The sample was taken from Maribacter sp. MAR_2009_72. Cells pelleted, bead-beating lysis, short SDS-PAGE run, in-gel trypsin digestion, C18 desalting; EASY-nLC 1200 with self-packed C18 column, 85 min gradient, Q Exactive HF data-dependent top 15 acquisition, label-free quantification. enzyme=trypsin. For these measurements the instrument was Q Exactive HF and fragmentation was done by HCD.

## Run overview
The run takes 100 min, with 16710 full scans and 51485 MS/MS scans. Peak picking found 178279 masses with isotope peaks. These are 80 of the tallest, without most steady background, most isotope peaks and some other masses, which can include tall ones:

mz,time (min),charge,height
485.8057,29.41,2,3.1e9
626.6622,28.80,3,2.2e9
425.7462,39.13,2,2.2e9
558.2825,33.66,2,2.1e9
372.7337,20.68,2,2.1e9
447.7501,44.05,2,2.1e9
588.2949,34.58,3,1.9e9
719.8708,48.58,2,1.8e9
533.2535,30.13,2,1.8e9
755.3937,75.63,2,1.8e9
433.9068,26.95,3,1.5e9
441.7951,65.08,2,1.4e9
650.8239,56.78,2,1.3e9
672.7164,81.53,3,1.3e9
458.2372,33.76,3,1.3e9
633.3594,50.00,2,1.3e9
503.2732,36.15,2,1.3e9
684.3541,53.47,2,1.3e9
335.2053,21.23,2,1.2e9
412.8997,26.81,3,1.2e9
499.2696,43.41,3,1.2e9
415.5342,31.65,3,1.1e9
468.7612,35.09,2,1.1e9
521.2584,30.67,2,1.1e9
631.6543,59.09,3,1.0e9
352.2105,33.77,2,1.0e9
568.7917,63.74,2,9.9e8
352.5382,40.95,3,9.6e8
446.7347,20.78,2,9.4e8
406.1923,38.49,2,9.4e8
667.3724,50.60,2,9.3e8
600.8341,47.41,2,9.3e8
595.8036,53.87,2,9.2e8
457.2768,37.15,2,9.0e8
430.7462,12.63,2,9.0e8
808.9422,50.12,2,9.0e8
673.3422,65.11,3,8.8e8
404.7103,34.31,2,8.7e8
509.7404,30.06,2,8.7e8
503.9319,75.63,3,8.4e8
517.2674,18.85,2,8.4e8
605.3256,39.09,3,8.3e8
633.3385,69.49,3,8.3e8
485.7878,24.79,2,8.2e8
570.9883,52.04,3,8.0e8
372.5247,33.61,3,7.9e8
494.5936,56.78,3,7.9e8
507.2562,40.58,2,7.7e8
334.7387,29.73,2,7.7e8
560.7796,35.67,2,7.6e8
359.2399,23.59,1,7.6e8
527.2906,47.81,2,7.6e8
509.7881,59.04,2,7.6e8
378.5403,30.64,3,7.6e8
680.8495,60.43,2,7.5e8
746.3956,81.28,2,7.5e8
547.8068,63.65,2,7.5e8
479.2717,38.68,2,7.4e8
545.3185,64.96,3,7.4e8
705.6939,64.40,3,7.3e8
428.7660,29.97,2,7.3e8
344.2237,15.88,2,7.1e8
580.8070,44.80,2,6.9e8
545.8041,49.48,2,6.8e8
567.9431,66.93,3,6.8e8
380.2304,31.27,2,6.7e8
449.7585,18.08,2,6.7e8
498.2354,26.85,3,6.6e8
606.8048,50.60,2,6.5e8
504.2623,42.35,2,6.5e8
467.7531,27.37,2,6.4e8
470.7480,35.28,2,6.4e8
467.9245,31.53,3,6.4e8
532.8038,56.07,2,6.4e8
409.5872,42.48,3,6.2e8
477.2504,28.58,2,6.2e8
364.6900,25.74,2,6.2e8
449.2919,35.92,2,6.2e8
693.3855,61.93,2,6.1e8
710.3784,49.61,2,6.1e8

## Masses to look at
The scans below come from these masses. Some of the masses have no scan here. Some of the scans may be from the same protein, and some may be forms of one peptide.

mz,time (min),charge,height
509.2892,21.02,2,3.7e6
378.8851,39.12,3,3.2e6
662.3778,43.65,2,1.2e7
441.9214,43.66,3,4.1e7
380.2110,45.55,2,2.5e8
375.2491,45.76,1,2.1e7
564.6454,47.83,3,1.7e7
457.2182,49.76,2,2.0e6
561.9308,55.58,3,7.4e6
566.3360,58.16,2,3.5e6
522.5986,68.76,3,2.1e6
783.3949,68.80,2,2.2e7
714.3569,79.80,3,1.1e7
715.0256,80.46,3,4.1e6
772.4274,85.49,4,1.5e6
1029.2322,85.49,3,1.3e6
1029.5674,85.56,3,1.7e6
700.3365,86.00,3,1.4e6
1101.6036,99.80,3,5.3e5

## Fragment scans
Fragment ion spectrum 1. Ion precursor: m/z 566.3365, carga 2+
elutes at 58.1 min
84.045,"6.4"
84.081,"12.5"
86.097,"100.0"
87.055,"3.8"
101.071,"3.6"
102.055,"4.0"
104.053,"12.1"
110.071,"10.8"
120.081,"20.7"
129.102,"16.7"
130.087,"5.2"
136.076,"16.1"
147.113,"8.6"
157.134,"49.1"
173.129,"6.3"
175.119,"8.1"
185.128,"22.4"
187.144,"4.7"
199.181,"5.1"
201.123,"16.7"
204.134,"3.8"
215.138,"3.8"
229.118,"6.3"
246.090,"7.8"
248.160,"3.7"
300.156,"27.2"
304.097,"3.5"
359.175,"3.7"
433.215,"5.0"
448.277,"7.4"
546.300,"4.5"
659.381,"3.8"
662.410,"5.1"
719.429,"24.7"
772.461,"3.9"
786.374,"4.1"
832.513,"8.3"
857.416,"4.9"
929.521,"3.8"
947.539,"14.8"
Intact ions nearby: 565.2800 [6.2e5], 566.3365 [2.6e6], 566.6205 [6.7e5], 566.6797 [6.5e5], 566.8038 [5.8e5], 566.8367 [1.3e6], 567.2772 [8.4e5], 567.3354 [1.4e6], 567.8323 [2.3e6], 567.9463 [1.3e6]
Assignments: y1 +K 147.113 | y2 +T 248.160 | y4 +SL 448.277 | y6 +TI 662.410 | y7 +G 719.429 | y8 +L 832.513 | y9 +D 947.539 | b2 +AL 185.128 | b3 +D 300.156 | y1-H2O 129.102 | y1-NH3 130.087 | y9-H2O 929.521 | a2 157.134 | int. IS-CO 173.129 | int. TI-CO 187.144 | int. IS 201.123 | int. TI 215.138 | int. LD 229.118 | Imm-K-NH3 84.081 | Imm-L/I 86.097
Best candidate: ALDLGTISLTK
Certainty: 99%

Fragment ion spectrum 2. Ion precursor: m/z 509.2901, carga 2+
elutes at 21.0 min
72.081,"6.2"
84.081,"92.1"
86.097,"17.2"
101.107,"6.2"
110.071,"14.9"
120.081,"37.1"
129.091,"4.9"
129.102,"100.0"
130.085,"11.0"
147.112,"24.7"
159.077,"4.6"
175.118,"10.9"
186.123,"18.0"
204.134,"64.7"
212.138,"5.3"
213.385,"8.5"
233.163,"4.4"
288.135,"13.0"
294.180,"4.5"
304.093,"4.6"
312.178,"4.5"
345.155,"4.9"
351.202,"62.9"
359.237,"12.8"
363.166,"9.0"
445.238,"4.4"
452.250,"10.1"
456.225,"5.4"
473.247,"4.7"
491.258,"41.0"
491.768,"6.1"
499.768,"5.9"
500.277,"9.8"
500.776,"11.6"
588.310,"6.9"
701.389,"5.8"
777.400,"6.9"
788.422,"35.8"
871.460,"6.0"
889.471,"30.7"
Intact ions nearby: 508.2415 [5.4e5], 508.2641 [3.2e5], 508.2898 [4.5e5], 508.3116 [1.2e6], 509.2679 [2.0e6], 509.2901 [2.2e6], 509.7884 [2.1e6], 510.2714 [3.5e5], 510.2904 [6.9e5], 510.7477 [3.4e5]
Assignments: y1 +R 175.118 | y3 +AL 359.237 | y5 +ND 588.310 | y6 +L 701.389 | y6^2 351.202 | y7 +S 788.422 | y8 +T 889.471 | y8^2 445.238 | y8-H2O 871.460 | b2-H2O 212.138 | a1 101.107 | p-H2O^2 500.277 | p-NH3^2 500.776 | Imm-K-NH3 84.081 | Imm-L/I 86.097
Best candidate: KTSLNDALR
Certainty: 95%
Source protein: 2,3,4,5-tetrahydropyridine-2-carboxylate N-succinyltransferase (SAMN05192540_2267, A0A1H4PH73, Maribacter dokdonensis)

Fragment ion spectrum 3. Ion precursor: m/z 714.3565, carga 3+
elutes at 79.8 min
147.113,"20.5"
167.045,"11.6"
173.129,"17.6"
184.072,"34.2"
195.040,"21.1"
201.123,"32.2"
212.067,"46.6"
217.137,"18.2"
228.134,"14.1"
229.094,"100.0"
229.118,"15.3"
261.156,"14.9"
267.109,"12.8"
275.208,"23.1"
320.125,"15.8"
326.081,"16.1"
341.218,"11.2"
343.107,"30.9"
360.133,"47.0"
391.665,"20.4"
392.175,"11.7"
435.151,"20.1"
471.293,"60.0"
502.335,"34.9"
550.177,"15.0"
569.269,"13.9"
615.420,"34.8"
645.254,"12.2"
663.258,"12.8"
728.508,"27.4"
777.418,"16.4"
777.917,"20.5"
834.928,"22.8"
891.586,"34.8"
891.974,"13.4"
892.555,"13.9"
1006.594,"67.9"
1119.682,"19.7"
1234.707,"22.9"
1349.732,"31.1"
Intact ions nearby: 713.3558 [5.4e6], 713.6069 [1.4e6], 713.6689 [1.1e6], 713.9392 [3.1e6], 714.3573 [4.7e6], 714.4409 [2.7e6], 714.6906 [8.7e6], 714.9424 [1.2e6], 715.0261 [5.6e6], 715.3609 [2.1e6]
Assignments: y1 +K 147.113 | y2 +K 275.208 | y4 +NI 502.335 | y5 +L 615.420 | y6 +L 728.508 | y8 +DY 1006.594 | y9 +I 1119.682 | y10 +D 1234.707 | y11 +D 1349.732 | y13^2 +GF 777.418 | y14^2 +N(deam) 834.928 | b2 +NN 229.094 | b3 +M 360.133 | b2-NH3 212.067 | b3-NH3 343.107 | int. LN(deam)-CO 201.123 | int. LN 228.134 | int. LN(deam) 229.118 | int. N(deam)GF 320.125 | int. LLN 341.218 | int. N(deam)GFD 435.151 | y13^2 isotope 777.917
Best candidate: NNMLN(deam)GFDDIDYLLNIKK
Certainty: 98%
Source protein: 3-isopropylmalate dehydratase (SAMN05192545_1760, A0ABY0UGC3, Maribacter dokdonensis)

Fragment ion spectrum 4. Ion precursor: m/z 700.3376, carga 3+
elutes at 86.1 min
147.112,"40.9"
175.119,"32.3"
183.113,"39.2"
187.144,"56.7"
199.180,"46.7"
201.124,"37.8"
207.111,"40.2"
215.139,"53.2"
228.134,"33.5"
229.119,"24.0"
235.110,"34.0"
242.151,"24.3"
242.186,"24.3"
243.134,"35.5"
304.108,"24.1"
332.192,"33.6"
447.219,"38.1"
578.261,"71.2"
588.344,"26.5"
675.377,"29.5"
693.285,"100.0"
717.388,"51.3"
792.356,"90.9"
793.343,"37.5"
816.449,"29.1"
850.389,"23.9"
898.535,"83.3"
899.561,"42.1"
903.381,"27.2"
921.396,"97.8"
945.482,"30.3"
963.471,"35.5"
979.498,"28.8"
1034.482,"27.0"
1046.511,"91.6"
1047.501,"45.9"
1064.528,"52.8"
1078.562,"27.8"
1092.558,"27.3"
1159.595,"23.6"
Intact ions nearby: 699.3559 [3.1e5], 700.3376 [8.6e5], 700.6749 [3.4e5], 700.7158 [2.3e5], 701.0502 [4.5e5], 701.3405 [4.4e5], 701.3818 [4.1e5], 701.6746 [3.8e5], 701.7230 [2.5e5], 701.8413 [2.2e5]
Assignments: no assignments
Best candidate: no peptide assigned
Seems to contain ions of: FSAPHFYLTIEVDMDNAK, charge 3, m/z 700.00; its peaks: y1 147.112 | b2 235.110 | y3 332.192 | y4 447.219 | y5 578.261 | y6 693.285 | y7 792.356 | b7 850.389 | y8 921.396 | b8 963.471 | y9 1034.482

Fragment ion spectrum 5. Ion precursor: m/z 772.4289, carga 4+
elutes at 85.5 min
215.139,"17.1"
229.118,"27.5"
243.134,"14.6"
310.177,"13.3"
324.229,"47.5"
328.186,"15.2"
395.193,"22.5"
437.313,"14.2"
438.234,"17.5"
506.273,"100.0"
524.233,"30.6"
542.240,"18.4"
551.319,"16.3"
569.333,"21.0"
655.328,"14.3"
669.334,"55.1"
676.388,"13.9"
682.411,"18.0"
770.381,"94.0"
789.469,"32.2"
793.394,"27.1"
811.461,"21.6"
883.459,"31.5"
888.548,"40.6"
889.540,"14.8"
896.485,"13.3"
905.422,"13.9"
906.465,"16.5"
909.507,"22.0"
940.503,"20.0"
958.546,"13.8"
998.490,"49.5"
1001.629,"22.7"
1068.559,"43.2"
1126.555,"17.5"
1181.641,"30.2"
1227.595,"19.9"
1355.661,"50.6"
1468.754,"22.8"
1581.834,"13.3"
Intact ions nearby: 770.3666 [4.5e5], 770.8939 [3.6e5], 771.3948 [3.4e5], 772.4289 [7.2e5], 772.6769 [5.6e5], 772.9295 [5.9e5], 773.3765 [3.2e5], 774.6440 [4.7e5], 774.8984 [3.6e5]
Assignments: y4 506.273 | y5 +Y 669.334 | y6 +T 770.381 | y7 +I 883.459 | y8 +D 998.490 | y9 +Q 1126.555 | y10 +T 1227.595 | y12 +GA 1355.661 | y13 +L 1468.754 | y14 +I 1581.834 | y16^2 +PI 896.485 | b2 +EV 229.118 | b3 +V 328.186 | b6 +AGL 569.333 | b7 +L 682.411 | b8 +E 811.461 | b9 +E 940.503 | b10 +Q 1068.559 | b11 +I 1181.641 | b3-H2O 310.177 | b5-H2O 438.234 | b6-H2O 551.319 | int. IT 215.139 | int. LE 243.134 | int. IIP 324.229 | int. IIPI 437.313
Best candidate: EVVAGLLEEQIIPIILGATQDITYPAYR at M+1
Certainty: 99%

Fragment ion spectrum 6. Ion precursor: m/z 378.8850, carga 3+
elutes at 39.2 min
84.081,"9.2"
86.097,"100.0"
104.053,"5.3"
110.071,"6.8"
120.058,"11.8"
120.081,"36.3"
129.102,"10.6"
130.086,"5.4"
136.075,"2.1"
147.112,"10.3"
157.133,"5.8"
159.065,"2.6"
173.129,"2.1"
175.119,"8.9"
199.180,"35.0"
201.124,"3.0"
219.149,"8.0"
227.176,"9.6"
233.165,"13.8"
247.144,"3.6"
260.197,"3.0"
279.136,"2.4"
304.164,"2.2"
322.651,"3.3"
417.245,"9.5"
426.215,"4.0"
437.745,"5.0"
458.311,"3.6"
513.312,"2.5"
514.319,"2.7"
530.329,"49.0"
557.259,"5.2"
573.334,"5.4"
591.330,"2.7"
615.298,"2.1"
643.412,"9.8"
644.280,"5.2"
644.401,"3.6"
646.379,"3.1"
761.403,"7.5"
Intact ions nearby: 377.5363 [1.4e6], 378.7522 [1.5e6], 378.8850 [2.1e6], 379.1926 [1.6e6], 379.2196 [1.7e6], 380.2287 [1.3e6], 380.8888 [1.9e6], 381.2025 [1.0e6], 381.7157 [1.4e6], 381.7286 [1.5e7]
Assignments: y1 +K 147.112 | y2 +I 260.197 | y5 +KEE 646.379 | y6 +D 761.403 | y7^2 +I 437.745 | y1-H2O 129.102 | y1-NH3 130.086 | a2 233.165 | int. II-CO 199.180 | int. II 227.176 | Imm-K-NH3 84.081 | Imm-L/I 86.097 | Imm-F 120.081
Best candidate: FIIDKEEIK
Certainty: 99%

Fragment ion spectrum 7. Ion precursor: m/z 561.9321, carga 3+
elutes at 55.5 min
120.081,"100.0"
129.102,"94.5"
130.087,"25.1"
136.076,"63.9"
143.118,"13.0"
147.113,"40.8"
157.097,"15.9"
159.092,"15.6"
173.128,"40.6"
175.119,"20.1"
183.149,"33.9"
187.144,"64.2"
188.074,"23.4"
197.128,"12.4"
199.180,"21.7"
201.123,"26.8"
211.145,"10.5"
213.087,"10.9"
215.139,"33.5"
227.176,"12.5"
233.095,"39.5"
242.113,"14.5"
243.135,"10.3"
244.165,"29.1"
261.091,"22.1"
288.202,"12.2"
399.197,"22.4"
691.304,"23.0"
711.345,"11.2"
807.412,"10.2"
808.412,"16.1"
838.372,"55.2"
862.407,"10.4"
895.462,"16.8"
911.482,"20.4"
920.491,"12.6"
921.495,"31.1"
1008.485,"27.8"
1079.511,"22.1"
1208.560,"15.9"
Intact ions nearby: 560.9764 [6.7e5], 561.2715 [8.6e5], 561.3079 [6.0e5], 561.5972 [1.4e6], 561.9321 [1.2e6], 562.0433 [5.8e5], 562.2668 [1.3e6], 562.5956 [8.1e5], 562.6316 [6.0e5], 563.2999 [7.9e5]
Assignments: y1 +K 147.113 | y3 +HD 399.197 | y5 +EY 691.304 | y6 +F 838.372 | y8 +GI 1008.485 | y9 +A 1079.511 | y10 +E 1208.560 | b2 +ME 261.091 | y1-H2O 129.102 | y1-NH3 130.087 | a2 233.095 | int. TL-CO 187.144 | int. TL-H2O 197.128 | int. TL 215.139 | int. LE 243.135 | Imm-F 120.081 | Imm-Y 136.076
Best candidate: METLEAGIFEYHDK at M+1
Certainty: 99%
Source protein: 2,3,4,5-tetrahydropyridine-2-carboxylate N-succinyltransferase (SAMN05192540_2267, A0A1H4PH73, Maribacter dokdonensis)

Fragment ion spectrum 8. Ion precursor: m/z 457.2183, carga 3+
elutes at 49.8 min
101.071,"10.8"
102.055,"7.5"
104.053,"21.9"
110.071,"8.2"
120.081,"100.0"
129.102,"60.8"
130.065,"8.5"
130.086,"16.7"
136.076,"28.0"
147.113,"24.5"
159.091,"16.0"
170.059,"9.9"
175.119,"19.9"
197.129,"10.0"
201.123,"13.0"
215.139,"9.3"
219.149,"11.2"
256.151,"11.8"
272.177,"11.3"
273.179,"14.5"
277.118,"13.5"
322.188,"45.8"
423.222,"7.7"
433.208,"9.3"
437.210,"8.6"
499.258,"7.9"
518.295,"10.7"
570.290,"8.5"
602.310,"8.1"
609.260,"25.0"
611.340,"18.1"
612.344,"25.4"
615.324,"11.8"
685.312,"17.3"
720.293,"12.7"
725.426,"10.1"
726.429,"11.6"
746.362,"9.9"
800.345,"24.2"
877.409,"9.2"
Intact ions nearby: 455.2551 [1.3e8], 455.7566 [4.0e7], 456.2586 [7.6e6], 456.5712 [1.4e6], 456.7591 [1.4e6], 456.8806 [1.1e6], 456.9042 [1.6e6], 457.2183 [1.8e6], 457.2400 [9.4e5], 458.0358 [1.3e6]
Assignments: no assignments
Best candidate: none found

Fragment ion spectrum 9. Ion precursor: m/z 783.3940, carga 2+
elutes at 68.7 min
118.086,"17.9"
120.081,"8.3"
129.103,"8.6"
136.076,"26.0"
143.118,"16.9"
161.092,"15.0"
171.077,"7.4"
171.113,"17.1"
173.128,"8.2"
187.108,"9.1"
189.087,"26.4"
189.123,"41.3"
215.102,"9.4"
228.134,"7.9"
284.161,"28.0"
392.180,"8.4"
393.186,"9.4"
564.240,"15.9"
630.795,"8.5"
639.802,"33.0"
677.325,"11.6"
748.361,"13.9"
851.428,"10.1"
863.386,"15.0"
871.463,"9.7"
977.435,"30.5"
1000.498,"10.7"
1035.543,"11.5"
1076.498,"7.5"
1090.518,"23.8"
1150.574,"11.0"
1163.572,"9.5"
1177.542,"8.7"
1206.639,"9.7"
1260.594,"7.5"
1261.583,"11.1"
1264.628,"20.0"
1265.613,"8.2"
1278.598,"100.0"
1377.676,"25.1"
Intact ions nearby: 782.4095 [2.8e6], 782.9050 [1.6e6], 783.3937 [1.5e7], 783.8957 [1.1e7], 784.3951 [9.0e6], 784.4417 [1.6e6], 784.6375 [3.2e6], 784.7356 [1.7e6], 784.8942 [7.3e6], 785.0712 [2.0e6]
Assignments: y1 +V 118.086 | y2 +A 189.123 | y7 851.428 | y9 +AL 1035.543 | y10 +D 1150.574 | y11 +N 1264.628 | b2 +TS 189.087 | b8 871.463 | b9 +E 1000.498 | b10 +Y 1163.572 | b11 +D 1278.598 | b11^2 639.802 | b12 +V 1377.676 | y2-H2O 171.113 | b2-H2O 171.077 | b3-H2O 284.161 | b11-H2O 1260.594 | b11-H2O^2 630.795 | a2 161.092 | int. DV-CO 187.108 | int. DV 215.102 | int. LN 228.134 | int. REYD 564.240 | Imm-Y 136.076
Best candidate: TSLNDALREYDVAV
Certainty: 99%
Source protein: 2,3,4,5-tetrahydropyridine-2-carboxylate N-succinyltransferase (SAMN05192540_2267, A0A1H4PH73, Maribacter dokdonensis)

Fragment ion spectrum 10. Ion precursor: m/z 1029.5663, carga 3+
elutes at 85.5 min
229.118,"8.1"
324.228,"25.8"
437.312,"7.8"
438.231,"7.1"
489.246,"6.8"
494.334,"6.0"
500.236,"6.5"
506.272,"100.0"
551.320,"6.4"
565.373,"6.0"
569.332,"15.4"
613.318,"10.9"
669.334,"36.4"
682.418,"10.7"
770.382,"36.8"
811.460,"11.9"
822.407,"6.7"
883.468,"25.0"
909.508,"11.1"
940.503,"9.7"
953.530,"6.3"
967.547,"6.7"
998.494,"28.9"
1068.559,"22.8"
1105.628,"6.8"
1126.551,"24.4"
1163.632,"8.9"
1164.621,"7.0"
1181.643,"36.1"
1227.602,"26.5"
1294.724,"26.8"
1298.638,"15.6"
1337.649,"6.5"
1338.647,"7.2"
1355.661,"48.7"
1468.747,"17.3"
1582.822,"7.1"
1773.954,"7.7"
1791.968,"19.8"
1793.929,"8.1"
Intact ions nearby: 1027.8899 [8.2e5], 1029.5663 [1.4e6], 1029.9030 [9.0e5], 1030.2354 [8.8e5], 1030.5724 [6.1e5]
Assignments: y4 506.272 | y5 +Y 669.334 | y6 +T 770.382 | y7 +I 883.468 | y8 +D 998.494 | y9 +Q 1126.551 | y10 +T 1227.602 | y11 +A 1298.638 | y12 +G 1355.661 | y13 +L 1468.747 | y16 +PII 1791.968 | b2 +EV 229.118 | b6 569.332 | b7 +L 682.418 | b8 +E 811.460 | b9 +E 940.503 | b10 +Q 1068.559 | b11 +I 1181.643 | b12 +I 1294.724 | y4-NH3 489.246 | y12-H2O 1337.649 | y12-NH3 1338.647 | y16-H2O 1773.954 | b5-H2O 438.231 | b6-H2O 551.320 | b11-H2O 1163.632 | b11-NH3 1164.621 | int. IIP 324.228 | int. IIPI 437.312 | int. PIILG 494.334 | int. LEEQ 500.236 | int. PIILGA 565.373
Best candidate: EVVAGLLEEQIIPIILGATQDITYPAYR at M+1
Certainty: 99%

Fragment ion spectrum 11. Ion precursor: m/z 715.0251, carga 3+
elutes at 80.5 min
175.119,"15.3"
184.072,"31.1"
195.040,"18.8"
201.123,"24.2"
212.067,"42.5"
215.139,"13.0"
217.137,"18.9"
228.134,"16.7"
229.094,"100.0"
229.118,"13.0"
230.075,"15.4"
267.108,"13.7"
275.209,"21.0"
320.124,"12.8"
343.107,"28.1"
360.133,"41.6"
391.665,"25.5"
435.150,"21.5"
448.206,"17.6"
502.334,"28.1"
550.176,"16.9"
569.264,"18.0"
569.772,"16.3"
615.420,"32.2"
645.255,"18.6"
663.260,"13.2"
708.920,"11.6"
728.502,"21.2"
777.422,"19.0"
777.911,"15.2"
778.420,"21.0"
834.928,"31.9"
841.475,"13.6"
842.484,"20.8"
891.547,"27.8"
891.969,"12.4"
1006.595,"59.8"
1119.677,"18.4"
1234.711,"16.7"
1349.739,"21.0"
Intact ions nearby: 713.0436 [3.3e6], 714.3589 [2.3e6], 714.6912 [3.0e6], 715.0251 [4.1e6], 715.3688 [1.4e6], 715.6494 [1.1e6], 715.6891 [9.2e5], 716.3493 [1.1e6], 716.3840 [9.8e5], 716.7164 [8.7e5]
Assignments: y2 +KK 275.209 | y4 +NI 502.334 | y5 +L 615.420 | y6 +L 728.502 | y8 +DY 1006.595 | y9 +I 1119.677 | y10 +D 1234.711 | y11 +D 1349.739 | y13^2 +GF 777.422 | y14^2 +N(deam) 834.928 | b2 +NN 229.094 | b3 +M 360.133 | b6 +LN(deam)G 645.255 | b2-NH3 212.067 | b3-NH3 343.107 | int. LN(deam)-CO 201.123 | int. LN 228.134 | int. LN(deam) 229.118 | int. N(deam)GF 320.124 | int. N(deam)GFD 435.150
Best candidate: NNMLN(deam)GFDDIDYLLNIKK at M+2
Certainty: 90%
Source protein: 3-isopropylmalate dehydratase (SAMN05192545_1760, A0ABY0UGC3, Maribacter dokdonensis)

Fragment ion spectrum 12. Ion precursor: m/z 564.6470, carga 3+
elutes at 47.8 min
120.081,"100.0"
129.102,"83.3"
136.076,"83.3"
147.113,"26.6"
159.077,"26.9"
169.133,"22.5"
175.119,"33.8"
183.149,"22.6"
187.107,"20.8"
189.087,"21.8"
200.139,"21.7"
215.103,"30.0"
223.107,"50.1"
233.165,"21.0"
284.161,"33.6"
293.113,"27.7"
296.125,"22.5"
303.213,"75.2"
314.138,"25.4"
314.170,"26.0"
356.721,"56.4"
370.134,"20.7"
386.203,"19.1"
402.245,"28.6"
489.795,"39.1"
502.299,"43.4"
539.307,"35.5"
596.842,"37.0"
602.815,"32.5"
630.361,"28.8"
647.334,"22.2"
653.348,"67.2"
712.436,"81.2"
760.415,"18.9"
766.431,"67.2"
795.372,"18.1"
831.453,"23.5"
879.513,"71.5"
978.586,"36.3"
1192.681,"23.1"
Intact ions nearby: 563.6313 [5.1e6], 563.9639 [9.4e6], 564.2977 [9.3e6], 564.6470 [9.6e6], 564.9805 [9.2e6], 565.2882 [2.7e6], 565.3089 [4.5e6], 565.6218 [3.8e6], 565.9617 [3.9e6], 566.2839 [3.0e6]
Assignments: y1 +R 175.119 | y4 +GGI 402.245 | y5 +H 539.307 | y6 +N 653.348 | y7 +L 766.431 | y8 +L 879.513 | y9 +V 978.586 | y9^2 489.795 | y11 +DV 1192.681 | y11^2 596.842 | b2 +TG 159.077 | b4-NH3 370.134 | int. DVV 314.170
Best candidate: TGNNIDVVLLNHGGIR
Certainty: 99%

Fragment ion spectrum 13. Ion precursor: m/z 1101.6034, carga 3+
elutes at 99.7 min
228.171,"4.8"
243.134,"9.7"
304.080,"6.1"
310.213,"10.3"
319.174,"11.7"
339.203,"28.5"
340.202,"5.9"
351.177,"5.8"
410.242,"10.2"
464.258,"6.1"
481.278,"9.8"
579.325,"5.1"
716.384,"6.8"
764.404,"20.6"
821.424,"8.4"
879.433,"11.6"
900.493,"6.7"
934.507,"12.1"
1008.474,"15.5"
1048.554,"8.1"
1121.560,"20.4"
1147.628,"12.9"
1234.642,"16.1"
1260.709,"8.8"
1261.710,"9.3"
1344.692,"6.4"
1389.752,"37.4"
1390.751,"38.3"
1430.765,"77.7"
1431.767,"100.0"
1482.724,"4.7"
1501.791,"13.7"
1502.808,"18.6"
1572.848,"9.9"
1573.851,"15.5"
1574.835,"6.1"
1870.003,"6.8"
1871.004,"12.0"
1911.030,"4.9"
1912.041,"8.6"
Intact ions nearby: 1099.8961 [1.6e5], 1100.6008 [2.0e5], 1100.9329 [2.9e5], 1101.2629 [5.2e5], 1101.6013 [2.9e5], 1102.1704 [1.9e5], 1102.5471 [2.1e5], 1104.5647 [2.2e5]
Assignments: y3 +GSR 319.174 | y5 +FI 579.325 | y8 +DNA 879.433 | y9 +E 1008.474 | y10 +I 1121.560 | y11 +I 1234.642 | y13 +PV 1430.765 | y14 +A 1501.791 | y15 +A 1572.848 | y18 +PLQ 1911.030 | b3 +NVH 351.177 | b4 +L 464.258 | b8 764.404 | b9 +G 821.424 | b10 +I 934.507 | b12 +GG 1048.554 | b13 +V 1147.628 | b14 +L 1260.709 | b15 +E 1389.752 | b20 1870.003 | int. LE 243.134 | int. PVI 310.213 | int. PLQ 339.203 | int. PLQA 410.242 | int. PLQAA 481.278 | b14 isotope 1261.710 | b15 isotope 1390.751 | y13 isotope 1431.767 | y15 isotope 1573.851 | b20 isotope 1871.004 | y18 isotope 1912.041
Best candidate: NVHLSGGVGIGGVLEPLQAAPVIIEDNAFIGSR at M+3
Certainty: 95%
Source protein: a variant or close relative of 2,3,4,5-tetrahydropyridine-2-carboxylate N-succinyltransferase (SAMN05192540_2267, A0A1H4PH73, Maribacter dokdonensis)

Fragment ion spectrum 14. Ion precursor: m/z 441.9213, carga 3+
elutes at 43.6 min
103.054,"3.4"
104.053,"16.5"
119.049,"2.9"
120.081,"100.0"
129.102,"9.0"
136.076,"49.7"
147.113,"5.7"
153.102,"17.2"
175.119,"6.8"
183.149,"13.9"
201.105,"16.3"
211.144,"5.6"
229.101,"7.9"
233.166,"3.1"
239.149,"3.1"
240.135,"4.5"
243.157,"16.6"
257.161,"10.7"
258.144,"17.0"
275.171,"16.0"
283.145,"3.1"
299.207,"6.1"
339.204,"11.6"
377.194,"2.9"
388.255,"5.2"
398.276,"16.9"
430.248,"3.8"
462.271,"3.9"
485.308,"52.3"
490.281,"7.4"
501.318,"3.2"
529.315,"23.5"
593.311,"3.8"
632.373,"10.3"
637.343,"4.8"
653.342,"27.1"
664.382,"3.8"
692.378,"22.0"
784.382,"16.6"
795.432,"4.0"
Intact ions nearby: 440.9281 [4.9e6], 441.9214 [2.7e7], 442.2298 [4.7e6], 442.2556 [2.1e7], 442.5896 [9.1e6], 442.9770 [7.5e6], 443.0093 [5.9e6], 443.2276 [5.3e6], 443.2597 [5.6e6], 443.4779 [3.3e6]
Assignments: y1 +K 147.113 | y2 +Q 275.171 | y3 +I 388.255 | y4 +P 485.308 | y4^2 243.157 | y5 +F 632.373 | y6 +Y 795.432 | b3 +KAV 299.207 | b4 +V 398.276 | b5 +M 529.315 | b6 +Y 692.378 | y1-H2O 129.102 | y2-H2O 257.161 | y2-NH3 258.144 | a5 501.318 | a6 664.382 | int. PI-CO 183.149 | int. PI 211.144 | int. PIQ 339.204 | Imm-M 104.053 | Imm-F 120.081 | Imm-Y 136.076
Best candidate: KAVVMYFPIQK
Certainty: 99%
Source protein: 2,3,4,5-tetrahydropyridine-2-carboxylate N-succinyltransferase (SAMN05192540_2267, A0A1H4PH73, Maribacter dokdonensis)

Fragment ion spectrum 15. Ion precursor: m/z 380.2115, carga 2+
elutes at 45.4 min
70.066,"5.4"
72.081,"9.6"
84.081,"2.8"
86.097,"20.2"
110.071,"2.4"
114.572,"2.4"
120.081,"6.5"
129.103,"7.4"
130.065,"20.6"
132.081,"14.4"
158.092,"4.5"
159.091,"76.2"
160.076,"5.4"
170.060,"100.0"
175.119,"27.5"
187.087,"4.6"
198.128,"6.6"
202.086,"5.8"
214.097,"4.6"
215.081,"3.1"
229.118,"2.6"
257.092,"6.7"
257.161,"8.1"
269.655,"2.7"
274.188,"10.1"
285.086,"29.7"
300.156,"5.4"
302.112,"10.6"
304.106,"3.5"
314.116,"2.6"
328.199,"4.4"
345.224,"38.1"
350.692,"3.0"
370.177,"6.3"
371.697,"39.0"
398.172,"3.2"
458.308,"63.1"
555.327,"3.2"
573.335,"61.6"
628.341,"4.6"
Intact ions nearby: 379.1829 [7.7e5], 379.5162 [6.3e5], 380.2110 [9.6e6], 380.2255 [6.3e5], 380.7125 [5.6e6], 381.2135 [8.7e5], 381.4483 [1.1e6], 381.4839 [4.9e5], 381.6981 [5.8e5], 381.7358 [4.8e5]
Assignments: no assignments
Best candidate: unidentified

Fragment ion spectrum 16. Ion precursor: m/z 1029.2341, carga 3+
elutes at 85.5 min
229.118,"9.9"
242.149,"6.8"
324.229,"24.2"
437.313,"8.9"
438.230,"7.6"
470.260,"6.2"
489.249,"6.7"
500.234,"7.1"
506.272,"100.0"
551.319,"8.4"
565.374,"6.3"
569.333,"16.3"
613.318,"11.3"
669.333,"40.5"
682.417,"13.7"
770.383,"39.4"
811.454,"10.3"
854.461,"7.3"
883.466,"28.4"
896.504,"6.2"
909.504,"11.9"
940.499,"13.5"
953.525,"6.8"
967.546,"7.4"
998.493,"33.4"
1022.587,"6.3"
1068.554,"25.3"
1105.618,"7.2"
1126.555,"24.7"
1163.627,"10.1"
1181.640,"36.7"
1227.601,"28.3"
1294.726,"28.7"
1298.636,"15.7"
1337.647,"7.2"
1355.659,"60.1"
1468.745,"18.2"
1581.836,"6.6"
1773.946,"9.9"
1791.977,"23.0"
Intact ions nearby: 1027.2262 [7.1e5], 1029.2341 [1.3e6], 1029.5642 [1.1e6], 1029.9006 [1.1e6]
Assignments: y4 506.272 | y5 +Y 669.333 | y6 +T 770.383 | y7 +I 883.466 | y8 +D 998.493 | y9 +Q 1126.555 | y10 +T 1227.601 | y11 +A 1298.636 | y12 +G 1355.659 | y13 +L 1468.745 | y14 +I 1581.836 | y16 +PI 1791.977 | b2 +EV 229.118 | b6 569.333 | b7 +L 682.417 | b8 +E 811.454 | b9 +E 940.499 | b10 +Q 1068.554 | b11 +I 1181.640 | b12 +I 1294.726 | y4-NH3 489.249 | y12-H2O 1337.647 | y16-H2O 1773.946 | b5-H2O 438.230 | b6-H2O 551.319 | b11-H2O 1163.627 | int. QI 242.149 | int. IIP 324.229 | int. IIPI 437.313 | int. LEEQ 500.234 | int. PIILGA 565.374
Best candidate: EVVAGLLEEQIIPIILGATQDITYPAYR
Certainty: 99%

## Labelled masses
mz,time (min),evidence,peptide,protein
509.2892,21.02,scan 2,KTSLNDALR,"2,3,4,5-tetrahydropyridine-2-carboxylate N-succinyltransferase (A0A1H4PH73)"
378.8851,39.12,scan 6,FIIDKEEIK,-
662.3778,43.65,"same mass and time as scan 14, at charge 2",KAVVMYFPIQK,"2,3,4,5-tetrahydropyridine-2-carboxylate N-succinyltransferase (A0A1H4PH73)"
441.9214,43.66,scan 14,KAVVMYFPIQK,"2,3,4,5-tetrahydropyridine-2-carboxylate N-succinyltransferase (A0A1H4PH73)"
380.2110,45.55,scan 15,not assigned,-
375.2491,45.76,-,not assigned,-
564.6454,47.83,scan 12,TGNNIDVVLLNHGGIR,-
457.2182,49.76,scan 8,not assigned,-
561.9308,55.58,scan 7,METLEAGIFEYHDK at M+1,"2,3,4,5-tetrahydropyridine-2-carboxylate N-succinyltransferase (A0A1H4PH73)"
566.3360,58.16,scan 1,ALDLGTISLTK,-
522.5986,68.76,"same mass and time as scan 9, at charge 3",TSLNDALREYDVAV,"2,3,4,5-tetrahydropyridine-2-carboxylate N-succinyltransferase (A0A1H4PH73)"
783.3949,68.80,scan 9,TSLNDALREYDVAV,"2,3,4,5-tetrahydropyridine-2-carboxylate N-succinyltransferase (A0A1H4PH73)"
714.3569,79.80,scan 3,NNMLN(deam)GFDDIDYLLNIKK,3-isopropylmalate dehydratase (A0ABY0UGC3)
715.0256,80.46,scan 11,NNMLN(deam)GFDDIDYLLNIKK at M+2,3-isopropylmalate dehydratase (A0ABY0UGC3)
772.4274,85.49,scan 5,EVVAGLLEEQIIPIILGATQDITYPAYR at M+1,-
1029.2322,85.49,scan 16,EVVAGLLEEQIIPIILGATQDITYPAYR,-
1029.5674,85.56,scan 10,EVVAGLLEEQIIPIILGATQDITYPAYR at M+1,-
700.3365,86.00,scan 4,not assigned,-
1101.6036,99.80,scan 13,NVHLSGGVGIGGVLEPLQAAPVIIEDNAFIGSR at M+3,"a variant or close relative of 2,3,4,5-tetrahydropyridine-2-carboxylate N-succinyltransferase (A0A1H4PH73)"

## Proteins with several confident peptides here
- Scans 2, 7, 9, 13 and 14: 5 peptides of 2,3,4,5-tetrahydropyridine-2-carboxylate N-succinyltransferase (SAMN05192540_2267, A0A1H4PH73, Maribacter dokdonensis) or of its close relatives.